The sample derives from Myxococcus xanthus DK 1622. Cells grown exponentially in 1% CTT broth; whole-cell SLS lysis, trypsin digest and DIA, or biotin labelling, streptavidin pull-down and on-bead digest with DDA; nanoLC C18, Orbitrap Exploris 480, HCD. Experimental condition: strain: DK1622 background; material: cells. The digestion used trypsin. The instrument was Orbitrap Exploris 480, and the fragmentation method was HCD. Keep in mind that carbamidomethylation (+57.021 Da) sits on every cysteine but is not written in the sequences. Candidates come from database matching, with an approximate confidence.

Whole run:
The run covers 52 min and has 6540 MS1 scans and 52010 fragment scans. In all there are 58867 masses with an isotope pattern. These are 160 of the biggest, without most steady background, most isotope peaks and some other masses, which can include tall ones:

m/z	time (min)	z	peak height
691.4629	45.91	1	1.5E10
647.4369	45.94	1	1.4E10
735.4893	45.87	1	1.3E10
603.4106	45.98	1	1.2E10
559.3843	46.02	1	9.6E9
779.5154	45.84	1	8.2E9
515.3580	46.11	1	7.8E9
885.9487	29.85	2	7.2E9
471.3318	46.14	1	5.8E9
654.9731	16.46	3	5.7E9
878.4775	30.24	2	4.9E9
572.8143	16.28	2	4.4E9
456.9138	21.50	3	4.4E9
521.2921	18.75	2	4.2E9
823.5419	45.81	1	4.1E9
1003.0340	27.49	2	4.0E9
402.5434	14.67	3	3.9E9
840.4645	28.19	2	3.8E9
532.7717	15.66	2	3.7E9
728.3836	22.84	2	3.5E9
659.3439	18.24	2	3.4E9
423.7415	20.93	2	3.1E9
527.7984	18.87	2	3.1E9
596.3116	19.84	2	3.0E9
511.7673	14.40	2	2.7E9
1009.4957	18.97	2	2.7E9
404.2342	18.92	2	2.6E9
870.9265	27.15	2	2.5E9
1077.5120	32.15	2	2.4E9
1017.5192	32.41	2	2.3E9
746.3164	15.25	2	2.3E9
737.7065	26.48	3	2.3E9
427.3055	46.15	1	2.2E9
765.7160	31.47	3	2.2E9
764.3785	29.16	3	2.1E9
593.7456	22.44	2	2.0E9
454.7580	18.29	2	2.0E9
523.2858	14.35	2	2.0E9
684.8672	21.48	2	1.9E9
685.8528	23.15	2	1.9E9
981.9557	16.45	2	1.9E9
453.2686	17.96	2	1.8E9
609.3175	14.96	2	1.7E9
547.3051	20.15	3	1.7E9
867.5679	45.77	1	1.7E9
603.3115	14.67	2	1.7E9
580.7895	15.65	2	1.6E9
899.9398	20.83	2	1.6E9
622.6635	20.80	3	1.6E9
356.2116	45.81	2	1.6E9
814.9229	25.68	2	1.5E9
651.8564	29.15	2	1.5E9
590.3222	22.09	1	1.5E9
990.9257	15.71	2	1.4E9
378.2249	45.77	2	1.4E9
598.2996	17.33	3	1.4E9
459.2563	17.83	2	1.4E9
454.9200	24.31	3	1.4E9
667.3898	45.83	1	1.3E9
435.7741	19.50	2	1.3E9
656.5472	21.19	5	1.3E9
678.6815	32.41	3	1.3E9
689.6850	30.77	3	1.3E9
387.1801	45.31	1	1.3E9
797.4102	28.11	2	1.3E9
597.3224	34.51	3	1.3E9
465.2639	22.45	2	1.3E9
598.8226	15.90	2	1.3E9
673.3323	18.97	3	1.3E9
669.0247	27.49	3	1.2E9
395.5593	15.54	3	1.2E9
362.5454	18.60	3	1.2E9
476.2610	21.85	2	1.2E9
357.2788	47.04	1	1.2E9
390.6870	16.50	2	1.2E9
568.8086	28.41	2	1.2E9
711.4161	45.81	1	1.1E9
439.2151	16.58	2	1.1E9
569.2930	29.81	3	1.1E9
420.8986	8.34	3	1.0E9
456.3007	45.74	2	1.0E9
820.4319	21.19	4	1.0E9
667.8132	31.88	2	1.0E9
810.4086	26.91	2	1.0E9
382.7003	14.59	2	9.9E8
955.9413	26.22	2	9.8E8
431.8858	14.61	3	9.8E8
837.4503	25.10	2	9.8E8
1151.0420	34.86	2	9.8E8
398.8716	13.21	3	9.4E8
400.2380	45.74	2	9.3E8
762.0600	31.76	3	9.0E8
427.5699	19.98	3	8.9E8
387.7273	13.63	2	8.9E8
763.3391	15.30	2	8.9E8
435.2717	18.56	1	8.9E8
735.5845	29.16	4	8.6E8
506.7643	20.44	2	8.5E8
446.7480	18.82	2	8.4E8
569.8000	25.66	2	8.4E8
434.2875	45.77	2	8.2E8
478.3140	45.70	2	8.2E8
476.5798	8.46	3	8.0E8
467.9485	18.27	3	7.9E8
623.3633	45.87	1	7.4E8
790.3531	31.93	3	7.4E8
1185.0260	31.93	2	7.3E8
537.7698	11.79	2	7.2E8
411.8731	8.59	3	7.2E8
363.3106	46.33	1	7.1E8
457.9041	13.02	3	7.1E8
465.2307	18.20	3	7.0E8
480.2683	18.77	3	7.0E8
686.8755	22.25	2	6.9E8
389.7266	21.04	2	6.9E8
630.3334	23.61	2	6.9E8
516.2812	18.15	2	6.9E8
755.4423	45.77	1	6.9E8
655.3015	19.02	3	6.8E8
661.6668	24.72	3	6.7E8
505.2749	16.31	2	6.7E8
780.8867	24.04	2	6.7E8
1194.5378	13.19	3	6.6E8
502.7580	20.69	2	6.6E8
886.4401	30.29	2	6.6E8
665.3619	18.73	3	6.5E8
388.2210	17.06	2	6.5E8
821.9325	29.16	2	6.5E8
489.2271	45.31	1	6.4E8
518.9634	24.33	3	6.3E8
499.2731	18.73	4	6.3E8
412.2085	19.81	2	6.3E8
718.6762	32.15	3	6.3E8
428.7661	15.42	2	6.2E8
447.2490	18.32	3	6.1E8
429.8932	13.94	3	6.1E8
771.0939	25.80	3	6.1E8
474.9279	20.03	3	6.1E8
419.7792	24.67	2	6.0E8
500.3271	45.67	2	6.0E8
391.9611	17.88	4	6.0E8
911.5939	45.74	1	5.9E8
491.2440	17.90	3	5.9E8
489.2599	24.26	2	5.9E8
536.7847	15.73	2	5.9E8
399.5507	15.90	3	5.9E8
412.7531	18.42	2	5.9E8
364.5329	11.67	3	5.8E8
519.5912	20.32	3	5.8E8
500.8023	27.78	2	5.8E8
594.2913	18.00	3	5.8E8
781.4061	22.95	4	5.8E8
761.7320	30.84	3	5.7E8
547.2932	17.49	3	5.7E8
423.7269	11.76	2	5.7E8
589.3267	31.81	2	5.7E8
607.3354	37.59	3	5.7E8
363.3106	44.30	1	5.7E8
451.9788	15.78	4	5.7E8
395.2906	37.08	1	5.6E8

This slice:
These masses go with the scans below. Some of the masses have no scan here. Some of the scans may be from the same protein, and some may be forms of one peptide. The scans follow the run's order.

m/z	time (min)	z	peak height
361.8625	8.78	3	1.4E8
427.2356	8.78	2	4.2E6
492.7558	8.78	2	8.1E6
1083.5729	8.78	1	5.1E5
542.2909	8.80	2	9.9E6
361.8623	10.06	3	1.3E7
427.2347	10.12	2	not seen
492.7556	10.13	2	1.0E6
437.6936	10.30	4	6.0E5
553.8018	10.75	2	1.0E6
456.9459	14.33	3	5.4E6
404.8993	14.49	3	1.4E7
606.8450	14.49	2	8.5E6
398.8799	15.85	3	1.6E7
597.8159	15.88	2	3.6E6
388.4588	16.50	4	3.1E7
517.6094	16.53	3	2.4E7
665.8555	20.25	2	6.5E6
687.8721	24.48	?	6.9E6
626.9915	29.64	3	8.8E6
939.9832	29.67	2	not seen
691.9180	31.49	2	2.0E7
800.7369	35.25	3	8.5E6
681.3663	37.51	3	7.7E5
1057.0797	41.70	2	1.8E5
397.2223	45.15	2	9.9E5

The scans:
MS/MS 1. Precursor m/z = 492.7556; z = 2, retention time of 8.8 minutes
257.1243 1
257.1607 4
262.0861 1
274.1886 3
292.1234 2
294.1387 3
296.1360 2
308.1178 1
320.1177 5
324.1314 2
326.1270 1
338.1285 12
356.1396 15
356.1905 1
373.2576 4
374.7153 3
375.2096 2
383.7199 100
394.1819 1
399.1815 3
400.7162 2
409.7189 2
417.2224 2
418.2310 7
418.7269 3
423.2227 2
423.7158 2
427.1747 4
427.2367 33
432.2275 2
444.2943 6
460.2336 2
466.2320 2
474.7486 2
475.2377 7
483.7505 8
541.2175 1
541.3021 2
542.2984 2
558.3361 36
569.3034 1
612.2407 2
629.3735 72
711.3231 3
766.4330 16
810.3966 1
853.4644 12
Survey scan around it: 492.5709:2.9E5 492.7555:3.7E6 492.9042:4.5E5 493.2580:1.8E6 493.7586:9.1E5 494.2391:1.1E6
Assignments: 274.1886 is y(2) +VR, 373.2576 is y(3) +V, 444.2943 is y(4) +A, 558.3361 is y(5) +N, 629.3735 is y(6) +A, 766.4330 is y(7) +H, 383.7199 is y(7)^2+, 853.4644 is y(8) +S, 427.2367 is y(8)^2+, 356.1396 is b(3) +MSH, 427.1747 is b(4) +A, 541.2175 is b(5) +N, 711.3231 is b(7) +AV, 810.3966 is b(8) +V, 257.1607 is y(2)-17, 375.2096 is y(7)-17^2+, 418.2310 is y(8)-18^2+, 418.7269 is y(8)-17^2+, 338.1285 is b(3)-18, 399.1815 is a(4), 483.7505 is p-18^2+, 257.1243 is ANA internal, 296.1360 is SHA internal, 356.1905 is ANAV internal, 394.1819 is HANA internal
Best match: MSHANAVVR - secure
From: ABC transporter, ATP-binding protein (MXAN_2430, Q1D9M3)

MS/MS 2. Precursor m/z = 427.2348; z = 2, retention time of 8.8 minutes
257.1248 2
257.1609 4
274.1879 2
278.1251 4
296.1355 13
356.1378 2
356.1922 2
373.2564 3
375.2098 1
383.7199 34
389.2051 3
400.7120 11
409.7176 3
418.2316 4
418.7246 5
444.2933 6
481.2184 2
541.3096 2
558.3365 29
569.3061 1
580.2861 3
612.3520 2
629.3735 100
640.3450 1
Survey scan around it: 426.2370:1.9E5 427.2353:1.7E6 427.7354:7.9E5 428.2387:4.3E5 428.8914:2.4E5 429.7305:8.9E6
Compared with scan 1, the neutral mass is about 131.04 Da lighter. The two peak together, so the shorter may have broken off the longer in the ion source. The peaks in common include that scan's y(2), y(3), y(4), y(5), y(6) and y(7)^2+. Shifted by that mass: that scan's b(4) to 296.1355 (b(3) here), b(7) to 580.2861 (b(6) here).
Assignments: 274.1879 is y(2) +VR, 373.2564 is y(3) +V, 444.2933 is y(4) +A, 558.3365 is y(5) +N, 629.3735 is y(6) +A, 383.7199 is y(7)^2+ +H, 296.1355 is b(3) +SHA, 481.2184 is b(5) +NA, 580.2861 is b(6) +V, 257.1609 is y(2)-17, 541.3096 is y(5)-17, 612.3520 is y(6)-17, 375.2098 is y(7)-17^2+, 278.1251 is b(3)-18, 418.2316 is p-18^2+, 418.7246 is p-17^2+, 257.1248 is ANA internal, 356.1922 is ANAV internal
Best match: SHANAVVR - secure
From: ABC transporter, ATP-binding protein (MXAN_2430, Q1D9M3)

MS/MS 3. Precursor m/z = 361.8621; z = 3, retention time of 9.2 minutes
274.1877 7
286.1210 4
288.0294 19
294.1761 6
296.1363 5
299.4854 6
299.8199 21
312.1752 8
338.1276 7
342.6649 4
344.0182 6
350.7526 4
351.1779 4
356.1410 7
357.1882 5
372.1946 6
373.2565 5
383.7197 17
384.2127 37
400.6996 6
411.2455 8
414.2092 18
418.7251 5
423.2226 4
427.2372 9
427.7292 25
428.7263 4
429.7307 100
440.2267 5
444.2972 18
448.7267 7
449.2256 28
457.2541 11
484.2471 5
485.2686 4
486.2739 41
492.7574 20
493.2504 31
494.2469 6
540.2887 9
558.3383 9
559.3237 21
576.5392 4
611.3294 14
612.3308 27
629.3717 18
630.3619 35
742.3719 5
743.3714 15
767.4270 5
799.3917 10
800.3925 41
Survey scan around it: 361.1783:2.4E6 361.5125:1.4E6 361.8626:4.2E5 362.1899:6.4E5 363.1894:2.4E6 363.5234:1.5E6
Against scan 1, this peptide measures about 99.07 Da heavier. The two peak together, so the shorter may have broken off the longer in the ion source. Shared peaks include that scan's y(2), y(3), y(4), y(5), y(6), y(7)^2+ and y(8)^2+.
Assignments: 274.1877 is y(2) +VR, 373.2565 is y(3) +V, 444.2972 is y(4) +A, 558.3383 is y(5) +N, 629.3717 is y(6) +A, 383.7197 is y(7)^2+ +H, 427.2372 is y(8)^2+ +S, 492.7574 is y(9)^2+ +M, 418.7251 is y(8)-17^2+, 484.2471 is y(9)-17^2+
Best match: VMSHANAVVR - secure
From: ABC transporter, ATP-binding protein (MXAN_2430, Q1D9M3)
Probably co-isolated: GQPGMAEVHR/3 at m/z 361.18, with 411.2455 is y(3), 540.2887 is y(4), 611.3294 is y(5), 742.3719 is y(6), 799.3917 is y(7)

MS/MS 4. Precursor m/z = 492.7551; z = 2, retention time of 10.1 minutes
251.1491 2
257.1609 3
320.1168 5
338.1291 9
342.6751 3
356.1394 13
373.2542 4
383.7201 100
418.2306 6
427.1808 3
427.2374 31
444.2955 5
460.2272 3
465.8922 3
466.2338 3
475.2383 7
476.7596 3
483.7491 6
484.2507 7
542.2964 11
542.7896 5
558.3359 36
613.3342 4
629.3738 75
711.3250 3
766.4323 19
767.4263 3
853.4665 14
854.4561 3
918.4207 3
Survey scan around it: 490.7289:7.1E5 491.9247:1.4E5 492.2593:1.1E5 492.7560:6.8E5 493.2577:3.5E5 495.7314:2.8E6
The same precursor as scan 1. Recurring here: that scan's y(3), y(4), y(5), y(6), y(7), y(7)^2+, y(8) and y(8)^2+.
Assignments: 373.2542 is y(3) +VVR, 444.2955 is y(4) +A, 558.3359 is y(5) +N, 629.3738 is y(6) +A, 766.4323 is y(7) +H, 383.7201 is y(7)^2+, 853.4665 is y(8) +S, 427.2374 is y(8)^2+, 356.1394 is b(3) +MSH, 427.1808 is b(4) +A, 711.3250 is b(7) +NAV, 257.1609 is y(2)-17, 418.2306 is y(8)-18^2+, 338.1291 is b(3)-18, 483.7491 is p-18^2+, 484.2507 is p-18^2+ 13C
Best match: MSHANAVVR - secure
From: ABC transporter, ATP-binding protein (MXAN_2430, Q1D9M3)

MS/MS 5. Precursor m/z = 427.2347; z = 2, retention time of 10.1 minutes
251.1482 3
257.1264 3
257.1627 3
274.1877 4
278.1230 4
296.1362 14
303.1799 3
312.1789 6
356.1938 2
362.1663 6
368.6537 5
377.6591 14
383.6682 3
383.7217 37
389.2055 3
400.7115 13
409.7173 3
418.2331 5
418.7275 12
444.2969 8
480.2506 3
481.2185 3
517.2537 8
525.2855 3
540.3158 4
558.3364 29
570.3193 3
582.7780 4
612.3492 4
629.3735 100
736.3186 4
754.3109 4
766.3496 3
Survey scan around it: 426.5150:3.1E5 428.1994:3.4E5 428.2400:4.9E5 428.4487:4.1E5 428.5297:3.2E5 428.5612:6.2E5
The same precursor as scan 2. Shared peaks include that scan's b(3), b(5), y(2), y(4), y(5), y(6) and y(7)^2+.
Assignments: 274.1877 is y(2) +VR, 444.2969 is y(4) +AV, 558.3364 is y(5) +N, 629.3735 is y(6) +A, 383.7217 is y(7)^2+ +H, 296.1362 is b(3) +SHA, 481.2185 is b(5) +NA, 257.1627 is y(2)-17, 612.3492 is y(6)-17, 278.1230 is b(3)-18, 418.2331 is p-18^2+, 418.7275 is p-17^2+, 257.1264 is ANA internal, 356.1938 is ANAV internal
Best match: SHANAVVR - secure
From: ABC transporter, ATP-binding protein (MXAN_2430, Q1D9M3)

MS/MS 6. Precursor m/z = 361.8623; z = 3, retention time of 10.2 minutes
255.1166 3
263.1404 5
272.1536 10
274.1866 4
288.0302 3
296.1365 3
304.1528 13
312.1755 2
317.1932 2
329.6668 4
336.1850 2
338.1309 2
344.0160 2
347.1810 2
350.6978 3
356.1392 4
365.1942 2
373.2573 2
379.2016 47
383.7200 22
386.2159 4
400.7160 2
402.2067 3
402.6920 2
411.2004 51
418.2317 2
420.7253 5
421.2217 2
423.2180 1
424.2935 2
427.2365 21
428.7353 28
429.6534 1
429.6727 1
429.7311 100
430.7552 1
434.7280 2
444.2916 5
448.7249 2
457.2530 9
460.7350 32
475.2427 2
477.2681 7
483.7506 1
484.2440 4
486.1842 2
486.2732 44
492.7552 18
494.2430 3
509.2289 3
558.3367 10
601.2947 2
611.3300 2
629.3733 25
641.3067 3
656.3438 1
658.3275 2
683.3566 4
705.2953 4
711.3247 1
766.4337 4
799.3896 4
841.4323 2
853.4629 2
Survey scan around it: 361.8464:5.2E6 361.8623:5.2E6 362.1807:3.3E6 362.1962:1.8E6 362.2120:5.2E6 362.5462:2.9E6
Same precursor as scan 3. Recurring here: scan 3's y(2), y(3), y(4), y(5), y(6), y(7)^2+, y(8)^2+ and y(9)^2+.
Assignments: 274.1866 is y(2) +VR, 373.2573 is y(3) +V, 444.2916 is y(4) +A, 558.3367 is y(5) +N, 629.3733 is y(6) +A, 766.4337 is y(7) +H, 383.7200 is y(7)^2+, 853.4629 is y(8) +S, 427.2365 is y(8)^2+, 492.7552 is y(9)^2+ +M, 711.3247 is b(7), 418.2317 is y(8)-18^2+, 483.7506 is y(9)-18^2+, 484.2440 is y(9)-17^2+, 296.1365 is SHA internal, 338.1309 is MSH-18 internal, 356.1392 is MSH internal
Best match: VMSHANAVVR - secure
From: ABC transporter, ATP-binding protein (MXAN_2430, Q1D9M3)

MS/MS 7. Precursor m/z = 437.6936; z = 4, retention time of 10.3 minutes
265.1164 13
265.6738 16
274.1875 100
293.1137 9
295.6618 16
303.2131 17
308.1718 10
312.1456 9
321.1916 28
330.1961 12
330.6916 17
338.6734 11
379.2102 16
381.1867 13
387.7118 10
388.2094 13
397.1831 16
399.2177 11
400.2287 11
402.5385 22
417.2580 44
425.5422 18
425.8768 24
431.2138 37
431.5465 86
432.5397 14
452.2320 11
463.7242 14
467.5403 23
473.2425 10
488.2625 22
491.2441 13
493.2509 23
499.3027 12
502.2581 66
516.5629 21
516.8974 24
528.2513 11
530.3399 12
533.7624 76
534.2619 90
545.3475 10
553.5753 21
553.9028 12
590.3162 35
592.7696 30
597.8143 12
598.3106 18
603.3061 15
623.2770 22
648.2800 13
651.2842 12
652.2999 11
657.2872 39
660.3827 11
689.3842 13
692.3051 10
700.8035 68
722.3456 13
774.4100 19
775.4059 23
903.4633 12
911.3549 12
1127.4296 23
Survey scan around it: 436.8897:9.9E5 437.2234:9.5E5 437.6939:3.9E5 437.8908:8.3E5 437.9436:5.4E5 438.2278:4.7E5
Assignments: 274.1875 is y(2) +VR, 463.7242 is y(7)^2+, 528.2513 is y(8)^2+ +E, 592.7696 is y(9)^2+ +E, 657.2872 is y(10)^2+ +E, 700.8035 is y(11)^2+ +S, 467.5403 is y(11)^3+, 516.5629 is y(12)^3+ +F, 648.2800 is y(10)-18^2+, 692.3051 is y(11)-17^2+, 516.8974 is y(12)^3+ 13C
Best match: AEFSEEEHREDDVR - secure
From: DNA 3'-5' helicase (MXAN_3472, Q1D6Q4)

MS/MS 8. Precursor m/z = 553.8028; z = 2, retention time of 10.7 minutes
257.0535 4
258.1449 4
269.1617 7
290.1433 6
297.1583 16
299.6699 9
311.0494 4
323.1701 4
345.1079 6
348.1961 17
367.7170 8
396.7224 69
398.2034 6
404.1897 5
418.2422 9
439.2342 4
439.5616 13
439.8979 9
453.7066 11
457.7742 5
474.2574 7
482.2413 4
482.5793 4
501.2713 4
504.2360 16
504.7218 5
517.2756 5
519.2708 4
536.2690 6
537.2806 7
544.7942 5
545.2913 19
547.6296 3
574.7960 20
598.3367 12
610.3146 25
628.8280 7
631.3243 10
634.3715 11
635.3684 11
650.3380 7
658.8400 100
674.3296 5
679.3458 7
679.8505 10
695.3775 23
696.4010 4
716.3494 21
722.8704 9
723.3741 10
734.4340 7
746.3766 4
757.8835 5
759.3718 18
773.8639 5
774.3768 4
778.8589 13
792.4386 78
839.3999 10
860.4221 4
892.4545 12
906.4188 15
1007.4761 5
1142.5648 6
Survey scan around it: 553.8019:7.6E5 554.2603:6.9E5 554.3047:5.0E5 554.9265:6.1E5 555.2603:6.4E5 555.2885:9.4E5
Assignments: 598.3367 is y(6), 299.6699 is y(6)^2+, 348.1961 is y(7)^2+ +P, 792.4386 is y(8) +P, 396.7224 is y(8)^2+, 297.1583 is b(4)-18, 544.7942 is p-18^2+, 545.2913 is p-17^2+
Best match: AATAPPPPTGAR - probable
From: Protein-glutamate methylesterase/protein-glutamine glutaminase 3 (cheB3, Q1CZL0)

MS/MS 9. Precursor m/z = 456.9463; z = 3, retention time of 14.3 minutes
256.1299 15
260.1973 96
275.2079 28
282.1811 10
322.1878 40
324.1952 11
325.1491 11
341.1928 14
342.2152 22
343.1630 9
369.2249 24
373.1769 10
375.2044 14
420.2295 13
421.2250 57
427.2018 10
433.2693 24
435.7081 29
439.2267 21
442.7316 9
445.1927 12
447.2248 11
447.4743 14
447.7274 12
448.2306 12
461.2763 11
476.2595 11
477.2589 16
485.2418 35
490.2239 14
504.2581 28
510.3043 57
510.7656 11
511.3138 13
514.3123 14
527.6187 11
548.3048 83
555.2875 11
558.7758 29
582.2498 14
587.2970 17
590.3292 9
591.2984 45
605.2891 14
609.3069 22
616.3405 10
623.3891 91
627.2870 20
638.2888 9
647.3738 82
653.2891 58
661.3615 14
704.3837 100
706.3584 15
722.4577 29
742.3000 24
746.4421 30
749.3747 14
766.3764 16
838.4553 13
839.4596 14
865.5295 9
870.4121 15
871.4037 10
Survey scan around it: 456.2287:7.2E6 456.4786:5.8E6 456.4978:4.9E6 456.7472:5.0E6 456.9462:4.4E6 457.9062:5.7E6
Assignments: 275.2079 is y(2) +KK, 461.2763 is y(4) +AD, 548.3048 is y(5) +S, 647.3738 is y(6) +V, 746.4421 is y(7) +V, 514.3123 is y(10)^2+ +PAI, 342.2152 is b(3) +NKV, 510.3043 is b(5) +PA, 623.3891 is b(6) +I, 722.4577 is b(7) +V, 282.1811 is PAI internal
Best match: NKVPAIVVSADKK - secure
From: Electron transfer flavoprotein subunit beta (etfB, Q1CZW6)
Probably co-isolated: ARFETTFVKDHDEAR/4 at m/z 456.23, with 490.2239 is y(4), 504.2581 is b(4), 627.2870 is y(5), 706.3584 is b(6), 870.4121 is y(7)

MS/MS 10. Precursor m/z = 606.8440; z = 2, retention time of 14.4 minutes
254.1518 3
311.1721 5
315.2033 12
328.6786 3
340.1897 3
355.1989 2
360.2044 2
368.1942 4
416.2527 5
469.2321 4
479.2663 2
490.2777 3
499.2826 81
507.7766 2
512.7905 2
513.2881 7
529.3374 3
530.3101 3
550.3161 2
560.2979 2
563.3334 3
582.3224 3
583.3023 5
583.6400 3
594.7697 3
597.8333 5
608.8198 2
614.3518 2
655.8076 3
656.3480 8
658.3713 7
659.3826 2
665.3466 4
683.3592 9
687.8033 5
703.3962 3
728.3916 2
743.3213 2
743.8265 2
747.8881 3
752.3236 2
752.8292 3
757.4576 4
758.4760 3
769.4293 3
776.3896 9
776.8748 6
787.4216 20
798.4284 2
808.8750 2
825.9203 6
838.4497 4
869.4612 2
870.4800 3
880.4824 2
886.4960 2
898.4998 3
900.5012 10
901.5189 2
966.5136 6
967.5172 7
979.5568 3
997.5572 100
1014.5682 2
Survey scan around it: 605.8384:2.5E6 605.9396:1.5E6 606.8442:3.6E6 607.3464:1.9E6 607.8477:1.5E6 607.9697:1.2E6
Assignments: 315.2033 is y(3) +PAK, 416.2527 is y(4) +T, 529.3374 is y(5) +L, 658.3713 is y(6) +E, 787.4216 is y(7) +E, 900.5012 is y(8) +I, 997.5572 is y(9) +P, 499.2826 is y(9)^2+, 563.3334 is y(10)^2+ +K, 898.4998 is b(8), 979.5568 is y(9)-18, 490.2777 is y(9)-18^2+, 880.4824 is b(8)-18, 597.8333 is p-18^2+, 340.1897 is PIE internal, 469.2321 is PIEE internal, 683.3592 is PIEELT internal
Best match: SKPIEELTPAK - secure
From: Electron transfer flavoprotein subunit beta (etfB, Q1CZW6)

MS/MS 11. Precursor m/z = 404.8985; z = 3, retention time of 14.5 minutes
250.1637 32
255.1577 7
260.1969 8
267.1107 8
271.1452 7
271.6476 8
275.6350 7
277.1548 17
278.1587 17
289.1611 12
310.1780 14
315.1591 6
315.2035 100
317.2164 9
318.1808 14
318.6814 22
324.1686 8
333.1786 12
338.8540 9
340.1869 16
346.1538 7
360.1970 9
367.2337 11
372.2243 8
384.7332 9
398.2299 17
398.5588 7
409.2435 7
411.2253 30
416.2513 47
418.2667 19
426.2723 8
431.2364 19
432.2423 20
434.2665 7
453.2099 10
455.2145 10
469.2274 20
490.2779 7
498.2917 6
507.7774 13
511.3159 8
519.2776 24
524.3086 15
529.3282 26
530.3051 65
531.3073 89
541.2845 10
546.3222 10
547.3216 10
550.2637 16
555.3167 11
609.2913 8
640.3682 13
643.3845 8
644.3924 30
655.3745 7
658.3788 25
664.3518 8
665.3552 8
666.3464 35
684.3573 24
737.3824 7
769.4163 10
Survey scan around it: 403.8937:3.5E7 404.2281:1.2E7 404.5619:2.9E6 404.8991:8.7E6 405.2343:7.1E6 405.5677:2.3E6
The same neutral mass as scan 10, at another charge and at about the same time. Shared peaks include scan 10's y(3), y(4) and y(6).
Assignments: 315.2035 is y(3) +PAK, 416.2513 is y(4) +T, 658.3788 is y(6) +EL, 426.2723 is b(4), 555.3167 is b(5) +E, 278.1587 is b(5)^2+, 684.3573 is b(6) +E, 640.3682 is y(6)-18, 769.4163 is y(7)-18, 490.2779 is y(9)-18^2+, 409.2435 is b(4)-17, 666.3464 is b(6)-18, 340.1869 is PIE internal, 469.2274 is PIEE internal
Best match: SKPIEELTPAK - secure
From: Electron transfer flavoprotein subunit beta (etfB, Q1CZW6)

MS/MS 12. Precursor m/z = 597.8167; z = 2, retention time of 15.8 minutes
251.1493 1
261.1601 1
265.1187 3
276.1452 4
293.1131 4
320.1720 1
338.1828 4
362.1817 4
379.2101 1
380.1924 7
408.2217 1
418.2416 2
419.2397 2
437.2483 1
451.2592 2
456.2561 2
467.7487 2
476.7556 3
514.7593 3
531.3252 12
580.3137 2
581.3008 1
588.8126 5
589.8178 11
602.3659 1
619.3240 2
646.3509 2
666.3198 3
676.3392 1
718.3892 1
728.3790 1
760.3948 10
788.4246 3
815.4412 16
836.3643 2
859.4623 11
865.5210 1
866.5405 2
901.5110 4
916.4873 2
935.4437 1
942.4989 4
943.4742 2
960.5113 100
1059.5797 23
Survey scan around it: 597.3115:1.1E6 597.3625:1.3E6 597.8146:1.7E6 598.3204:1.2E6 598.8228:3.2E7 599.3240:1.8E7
Assignments: 456.2561 is y(4), 619.3240 is y(5) +Y, 718.3892 is y(6) +V, 815.4412 is y(7) +P, 408.2217 is y(7)^2+, 476.7556 is y(8)^2+ +H, 380.1924 is b(3) +EIH, 467.7487 is y(8)-18^2+, 362.1817 is b(3)-18, 588.8126 is p-18^2+
Best match: EIHPVYPPSR - secure
From: Large ribosomal subunit protein bL31 (rpmE, Q1D230)

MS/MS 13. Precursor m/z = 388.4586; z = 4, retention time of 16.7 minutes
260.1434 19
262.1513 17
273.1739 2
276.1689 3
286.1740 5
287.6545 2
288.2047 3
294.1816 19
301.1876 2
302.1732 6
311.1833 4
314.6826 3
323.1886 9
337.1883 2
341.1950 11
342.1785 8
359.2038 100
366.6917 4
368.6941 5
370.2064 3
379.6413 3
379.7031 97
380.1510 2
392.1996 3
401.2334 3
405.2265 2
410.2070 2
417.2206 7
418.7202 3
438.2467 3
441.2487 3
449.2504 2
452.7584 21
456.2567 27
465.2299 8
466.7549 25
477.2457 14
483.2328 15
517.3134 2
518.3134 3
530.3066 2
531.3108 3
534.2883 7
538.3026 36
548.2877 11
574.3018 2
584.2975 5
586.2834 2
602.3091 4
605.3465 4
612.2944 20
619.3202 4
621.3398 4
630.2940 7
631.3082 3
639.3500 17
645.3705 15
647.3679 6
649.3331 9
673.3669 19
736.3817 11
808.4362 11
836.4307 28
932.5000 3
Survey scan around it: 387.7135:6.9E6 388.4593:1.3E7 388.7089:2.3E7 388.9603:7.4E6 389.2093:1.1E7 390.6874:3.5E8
Compared with scan 12, this peptide measures about 356.19 Da heavier. Shared peaks include scan 12's y(4) and y(5). Shifted by that mass: scan 12's b(3) to 736.3817 (b(6) here).
Assignments: 262.1513 is y(2) +SR, 359.2038 is y(3) +P, 456.2567 is y(4) +P, 619.3202 is y(5) +Y, 260.1434 is b(2) +MK, 736.3817 is b(6), 368.6941 is b(6)^2+, 417.2206 is b(7)^2+ +P, 932.5000 is b(8) +V, 466.7549 is b(8)^2+, 548.2877 is b(9)^2+ +Y, 341.1950 is y(3)-18, 342.1785 is y(3)-17, 438.2467 is y(4)-18, 477.2457 is PEIH internal, 574.3018 is PEIHP internal, 673.3669 is PEIHPV internal
Best match: MKPEIHPVYPPSR - secure
From: Large ribosomal subunit protein bL31 (rpmE, Q1D230)

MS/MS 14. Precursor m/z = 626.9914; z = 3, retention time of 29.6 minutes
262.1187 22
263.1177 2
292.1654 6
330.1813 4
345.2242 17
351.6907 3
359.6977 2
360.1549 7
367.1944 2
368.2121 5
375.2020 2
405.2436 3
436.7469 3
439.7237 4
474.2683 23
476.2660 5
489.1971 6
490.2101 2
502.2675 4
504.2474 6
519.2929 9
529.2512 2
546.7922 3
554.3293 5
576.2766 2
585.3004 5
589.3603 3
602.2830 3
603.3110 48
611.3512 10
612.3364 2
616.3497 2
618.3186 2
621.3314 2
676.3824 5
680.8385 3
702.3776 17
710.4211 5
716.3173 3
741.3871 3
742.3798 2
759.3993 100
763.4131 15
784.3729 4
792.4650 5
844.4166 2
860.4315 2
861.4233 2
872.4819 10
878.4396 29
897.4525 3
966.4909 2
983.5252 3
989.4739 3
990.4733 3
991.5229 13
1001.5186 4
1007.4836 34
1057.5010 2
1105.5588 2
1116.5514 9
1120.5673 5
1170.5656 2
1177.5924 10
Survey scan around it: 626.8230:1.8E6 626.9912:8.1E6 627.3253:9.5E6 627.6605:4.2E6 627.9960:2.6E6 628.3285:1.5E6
Assignments: 345.2242 is y(3) +GLR, 474.2683 is y(4) +E, 603.3110 is y(5) +E, 702.3776 is y(6) +V, 351.6907 is y(6)^2+, 759.3993 is y(7) +G, 872.4819 is y(8) +I, 436.7469 is y(8)^2+, 1001.5186 is y(9) +E, 1116.5514 is y(10) +D, 680.8385 is y(12)^2+ +PF, 292.1654 is b(2) +YK, 519.2929 is b(4) +IN, 616.3497 is b(5) +P, 763.4131 is b(6) +F, 878.4396 is b(7) +D, 439.7237 is b(7)^2+, 1007.4836 is b(8) +E, 504.2474 is b(8)^2+, 1120.5673 is b(9) +I, 1177.5924 is b(10) +G, 585.3004 is y(5)-18, 741.3871 is y(7)-18, 742.3798 is y(7)-17, 502.2675 is b(4)-17, 860.4315 is b(7)-18, 989.4739 is b(8)-18, 844.4166 is b(15)-17^2+, 360.1549 is PFD internal, 489.1971 is PFDE internal, 602.2830 is PFDEI internal, 990.4733 is b(8)-18 13C
Best match: YKINPFDEIGVEEGLR - secure
From: Electron transfer flavoprotein subunit beta (etfB, Q1CZW6)
Probably co-isolated: NDMRGPILCLVGPPGVGK/3 at m/z 627.33, with 554.3293 is y(6), 611.3512 is y(7), 710.4211 is y(8), 784.3729 is b(7)

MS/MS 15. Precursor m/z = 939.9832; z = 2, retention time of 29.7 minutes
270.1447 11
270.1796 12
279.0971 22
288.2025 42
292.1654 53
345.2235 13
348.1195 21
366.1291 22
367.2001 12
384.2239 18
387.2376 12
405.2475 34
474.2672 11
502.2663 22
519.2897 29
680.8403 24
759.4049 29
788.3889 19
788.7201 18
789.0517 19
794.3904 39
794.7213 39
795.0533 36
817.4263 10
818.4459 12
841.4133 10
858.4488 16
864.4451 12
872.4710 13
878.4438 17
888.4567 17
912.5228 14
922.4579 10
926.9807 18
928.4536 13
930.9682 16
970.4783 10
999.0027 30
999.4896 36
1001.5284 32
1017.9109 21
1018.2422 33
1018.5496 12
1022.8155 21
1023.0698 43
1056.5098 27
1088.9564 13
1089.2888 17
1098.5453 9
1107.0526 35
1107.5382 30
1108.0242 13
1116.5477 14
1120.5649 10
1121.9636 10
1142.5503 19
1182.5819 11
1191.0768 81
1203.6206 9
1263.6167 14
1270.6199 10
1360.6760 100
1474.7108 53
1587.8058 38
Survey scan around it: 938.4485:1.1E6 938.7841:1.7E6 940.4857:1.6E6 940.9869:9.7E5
Same neutral mass as scan 14, at another charge and at about the same time. Recurring here: that scan's b(9), y(3), y(4), y(7), y(8), y(9), y(10) and y(12)^2+.
Assignments: 288.2025 is y(2) +LR, 345.2235 is y(3) +G, 474.2672 is y(4) +E, 759.4049 is y(7) +GVE, 872.4710 is y(8) +I, 1001.5284 is y(9) +E, 1116.5477 is y(10) +D, 1263.6167 is y(11) +F, 1360.6760 is y(12) +P, 680.8403 is y(12)^2+, 1474.7108 is y(13) +N, 1587.8058 is y(14) +I, 794.3904 is y(14)^2+, 858.4488 is y(15)^2+ +K, 292.1654 is b(2) +YK, 405.2475 is b(3) +I, 519.2897 is b(4) +N, 878.4438 is b(7) +PFD, 1120.5649 is b(9) +EI, 1098.5453 is y(10)-18, 387.2376 is b(3)-18, 502.2663 is b(4)-17, 930.9682 is p-18^2+, 270.1796 is IGV internal
Best match: YKINPFDEIGVEEGLR - secure
From: Electron transfer flavoprotein subunit beta (etfB, Q1CZW6)

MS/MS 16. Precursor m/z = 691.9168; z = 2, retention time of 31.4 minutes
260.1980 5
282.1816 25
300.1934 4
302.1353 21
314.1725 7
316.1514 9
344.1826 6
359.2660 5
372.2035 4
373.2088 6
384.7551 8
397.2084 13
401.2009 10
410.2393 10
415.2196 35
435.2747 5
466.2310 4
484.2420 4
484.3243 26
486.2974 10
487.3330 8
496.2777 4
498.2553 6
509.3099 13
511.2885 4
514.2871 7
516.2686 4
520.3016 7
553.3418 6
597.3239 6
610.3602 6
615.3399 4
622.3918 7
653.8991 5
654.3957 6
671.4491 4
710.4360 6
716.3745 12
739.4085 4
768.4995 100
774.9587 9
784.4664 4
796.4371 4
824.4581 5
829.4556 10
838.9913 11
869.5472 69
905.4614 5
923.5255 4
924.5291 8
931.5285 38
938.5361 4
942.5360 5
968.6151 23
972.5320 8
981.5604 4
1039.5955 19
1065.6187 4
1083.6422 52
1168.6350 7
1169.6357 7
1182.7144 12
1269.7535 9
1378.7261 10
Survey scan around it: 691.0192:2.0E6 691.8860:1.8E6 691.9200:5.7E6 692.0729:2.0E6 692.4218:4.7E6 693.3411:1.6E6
Assignments: 260.1980 is y(2) +LK, 359.2660 is y(3) +V, 487.3330 is y(4) +Q, 671.4491 is y(6) +AI, 768.4995 is y(7) +P, 384.7551 is y(7)^2+, 869.5472 is y(8) +T, 435.2747 is y(8)^2+, 968.6151 is y(9) +V, 1083.6422 is y(10) +D, 1182.7144 is y(11) +V, 1269.7535 is y(12) +S, 300.1934 is b(3) +LSV, 415.2196 is b(4) +D, 514.2871 is b(5) +V, 615.3399 is b(6) +T, 282.1816 is b(3)-18, 397.2084 is b(4)-18, 496.2777 is b(5)-18, 597.3239 is b(6)-18, 486.2974 is a(5), 302.1353 is SVD internal, 314.1725 is VDV internal, 316.1514 is DVT internal, 410.2393 is PAIQ internal, 509.3099 is PAIQV internal, 622.3918 is PAIQVL internal
Best match: LSVDVTPAIQVLK - secure
From: Electron transfer flavoprotein subunit beta (etfB, Q1CZW6)

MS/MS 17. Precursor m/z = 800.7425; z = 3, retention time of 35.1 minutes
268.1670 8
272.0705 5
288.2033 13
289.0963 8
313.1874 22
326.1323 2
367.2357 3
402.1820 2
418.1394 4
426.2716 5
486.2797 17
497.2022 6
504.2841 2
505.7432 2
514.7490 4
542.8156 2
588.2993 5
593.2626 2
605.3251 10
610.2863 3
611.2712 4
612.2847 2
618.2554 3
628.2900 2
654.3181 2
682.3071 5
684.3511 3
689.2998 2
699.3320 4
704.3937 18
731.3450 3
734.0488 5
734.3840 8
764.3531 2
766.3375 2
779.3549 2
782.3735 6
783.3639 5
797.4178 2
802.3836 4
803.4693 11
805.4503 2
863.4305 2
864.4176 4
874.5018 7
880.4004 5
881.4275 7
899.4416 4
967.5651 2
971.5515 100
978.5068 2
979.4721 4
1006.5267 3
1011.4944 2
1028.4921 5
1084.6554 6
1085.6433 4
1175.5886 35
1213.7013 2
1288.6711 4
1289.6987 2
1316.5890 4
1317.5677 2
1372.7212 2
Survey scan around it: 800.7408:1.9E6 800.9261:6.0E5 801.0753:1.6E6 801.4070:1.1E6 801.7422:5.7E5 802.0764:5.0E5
Assignments: 288.2033 is y(2) +LR, 504.2841 is y(4) +TD, 605.3251 is y(5) +T, 704.3937 is y(6) +V, 803.4693 is y(7) +V, 874.5018 is y(8) +A, 971.5515 is y(9) +P, 486.2797 is y(9)^2+, 1084.6554 is y(10) +L, 542.8156 is y(10)^2+, 1372.7212 is y(12) +CQ, 628.2900 is b(6), 699.3320 is b(7) +A, 899.4416 is b(9) +TV, 1028.4921 is b(10) +E, 1316.5890 is b(12) +CQ, 588.2993 is y(5)-17, 326.1323 is b(3)-18, 497.2022 is b(5)-18, 610.2863 is b(6)-18, 611.2712 is b(6)-17, 682.3071 is b(7)-17, 782.3735 is b(8)-18, 783.3639 is b(8)-17, 881.4275 is b(9)-18, 268.1670 is PAV internal, 289.0963 is CQ internal, 367.2357 is PAVV internal, 402.1820 is CQL internal, 418.1394 is ECQ internal
Best match: EVDNGLATVECQLPAVVTTDLR - secure
From: Electron transfer flavoprotein subunit beta (etfB, Q1CZW6)
Probably co-isolated: ALQLPVVTGTEWMR/2 at m/z 800.93, with 313.1874 is b(3), 426.2716 is b(4), 779.3549 is y(6), 880.4004 is y(7), 979.4721 is y(8), 1175.5886 is y(10), 1288.6711 is y(11)

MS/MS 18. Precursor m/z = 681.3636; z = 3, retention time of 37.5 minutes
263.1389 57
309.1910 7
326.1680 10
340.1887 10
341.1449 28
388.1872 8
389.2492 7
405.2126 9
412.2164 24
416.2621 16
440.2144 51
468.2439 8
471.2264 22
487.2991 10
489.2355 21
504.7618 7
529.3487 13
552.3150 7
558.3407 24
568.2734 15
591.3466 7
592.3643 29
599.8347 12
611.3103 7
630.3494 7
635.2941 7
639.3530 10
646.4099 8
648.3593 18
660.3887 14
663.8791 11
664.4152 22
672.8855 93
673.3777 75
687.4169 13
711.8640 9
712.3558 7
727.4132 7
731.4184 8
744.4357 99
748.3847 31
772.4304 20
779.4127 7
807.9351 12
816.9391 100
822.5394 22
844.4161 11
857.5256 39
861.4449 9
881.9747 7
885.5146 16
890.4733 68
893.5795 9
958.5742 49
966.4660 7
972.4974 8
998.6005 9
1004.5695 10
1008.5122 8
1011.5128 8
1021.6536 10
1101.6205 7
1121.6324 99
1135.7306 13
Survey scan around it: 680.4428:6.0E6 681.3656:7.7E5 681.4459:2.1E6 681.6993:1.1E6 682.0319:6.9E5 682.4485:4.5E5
Assignments: 416.2621 is y(4), 487.2991 is y(5) +A, 558.3407 is y(6) +A, 772.4304 is y(8) +VD, 885.5146 is y(9) +L, 998.6005 is y(10) +L, 711.8640 is y(14)^2+, 816.9391 is y(16)^2+ +PL, 890.4733 is y(17)^2+ +F, 263.1389 is b(2) +VY, 807.9351 is y(16)-18^2+
Best match: VYFPLDGHDLLVDAAGLAR - secure
From: Protein-glutamate methylesterase/protein-glutamine glutaminase 3 (cheB3, Q1CZL0)
Probably co-isolated: LTGTEFVPPPATTAMGALLR/3 at m/z 681.70, with 529.3487 is y(5), 660.3887 is y(6), 731.4184 is y(7), 748.3847 is b(7)

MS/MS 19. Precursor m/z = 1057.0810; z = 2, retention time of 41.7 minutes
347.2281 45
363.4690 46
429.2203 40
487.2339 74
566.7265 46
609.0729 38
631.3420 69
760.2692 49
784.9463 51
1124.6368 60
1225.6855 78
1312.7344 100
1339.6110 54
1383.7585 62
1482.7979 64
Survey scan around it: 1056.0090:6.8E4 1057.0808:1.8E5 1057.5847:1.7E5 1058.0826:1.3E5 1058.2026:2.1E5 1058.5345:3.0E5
Assignments: 347.2281 is y(3) +LSK, 1124.6368 is y(12), 1225.6855 is y(13) +T, 1312.7344 is y(14) +S, 1383.7585 is y(15) +A, 1482.7979 is y(16) +V, 631.3420 is b(6)
Best match: VDIFGVVASTGGPPALADVLSK - probable
From: Protein-glutamate methylesterase/protein-glutamine glutaminase 3 (cheB3, Q1CZL0)

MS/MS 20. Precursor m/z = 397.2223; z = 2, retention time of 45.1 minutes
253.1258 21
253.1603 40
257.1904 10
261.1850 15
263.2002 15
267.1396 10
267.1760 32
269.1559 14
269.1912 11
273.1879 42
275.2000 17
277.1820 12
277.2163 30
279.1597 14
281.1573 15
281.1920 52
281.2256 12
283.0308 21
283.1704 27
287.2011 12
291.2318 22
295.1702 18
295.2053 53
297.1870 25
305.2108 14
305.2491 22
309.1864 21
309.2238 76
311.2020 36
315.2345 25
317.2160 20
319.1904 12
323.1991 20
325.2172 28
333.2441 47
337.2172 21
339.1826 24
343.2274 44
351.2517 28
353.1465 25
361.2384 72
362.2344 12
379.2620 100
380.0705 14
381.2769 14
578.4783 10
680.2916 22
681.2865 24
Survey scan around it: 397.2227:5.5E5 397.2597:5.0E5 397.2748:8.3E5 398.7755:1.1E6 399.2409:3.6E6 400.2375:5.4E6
Assignments: none
Best match: no confident match

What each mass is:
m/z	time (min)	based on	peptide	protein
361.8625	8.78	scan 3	VMSHANAVVR	ABC transporter, ATP-binding protein (Q1D9M3)
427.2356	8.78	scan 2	SHANAVVR	ABC transporter, ATP-binding protein (Q1D9M3)
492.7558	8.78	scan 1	MSHANAVVR	ABC transporter, ATP-binding protein (Q1D9M3)
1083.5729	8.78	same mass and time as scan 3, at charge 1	VMSHANAVVR	ABC transporter, ATP-binding protein (Q1D9M3)
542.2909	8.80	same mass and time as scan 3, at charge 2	VMSHANAVVR	ABC transporter, ATP-binding protein (Q1D9M3)
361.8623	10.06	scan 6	VMSHANAVVR	ABC transporter, ATP-binding protein (Q1D9M3)
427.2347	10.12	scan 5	SHANAVVR	ABC transporter, ATP-binding protein (Q1D9M3)
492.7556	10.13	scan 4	MSHANAVVR	ABC transporter, ATP-binding protein (Q1D9M3)
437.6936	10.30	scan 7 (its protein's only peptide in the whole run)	AEFSEEEHREDDVR	DNA 3'-5' helicase (Q1D6Q4) (rests on one peptide)
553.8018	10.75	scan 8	AATAPPPPTGAR	cheB3
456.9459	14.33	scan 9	NKVPAIVVSADKK	etfB
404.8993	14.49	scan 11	SKPIEELTPAK	etfB
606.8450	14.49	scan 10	SKPIEELTPAK	etfB
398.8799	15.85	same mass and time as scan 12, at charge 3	EIHPVYPPSR	rpmE
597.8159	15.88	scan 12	EIHPVYPPSR	rpmE
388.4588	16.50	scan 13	MKPEIHPVYPPSR	rpmE
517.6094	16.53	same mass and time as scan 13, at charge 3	MKPEIHPVYPPSR	rpmE
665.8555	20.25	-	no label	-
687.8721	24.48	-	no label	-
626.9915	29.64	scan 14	YKINPFDEIGVEEGLR	etfB
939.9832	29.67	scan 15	YKINPFDEIGVEEGLR	etfB
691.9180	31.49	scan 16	LSVDVTPAIQVLK	etfB
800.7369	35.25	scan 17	EVDNGLATVECQLPAVVTTDLR	etfB
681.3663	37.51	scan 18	VYFPLDGHDLLVDAAGLAR	cheB3
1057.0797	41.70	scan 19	VDIFGVVASTGGPPALADVLSK	cheB3
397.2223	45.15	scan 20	no label	-

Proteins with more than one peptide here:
- Scans 1, 2, 3, 4, 5 and 6: 3 peptides of ABC transporter, ATP-binding protein (MXAN_2430, Q1D9M3). These scans cover residues 214-223 of its 247 residues.
- Scans 8, 18 and 19: 3 peptides of Protein-glutamate methylesterase/protein-glutamine glutaminase 3 (cheB3, Q1CZL0). These scans cover residues 146-179 and 228-246 of its 355 residues.
- Scans 9, 10, 11, 14, 15, 16 and 17: 5 peptides of Electron transfer flavoprotein subunit beta (etfB, Q1CZW6). These scans cover residues 33-48, 155-167, 174-195 and 212-235 of its 265 residues.
- Scans 12 and 13: 2 peptides of Large ribosomal subunit protein bL31 (rpmE, Q1D230). These scans cover residues 1-13 of its 73 residues.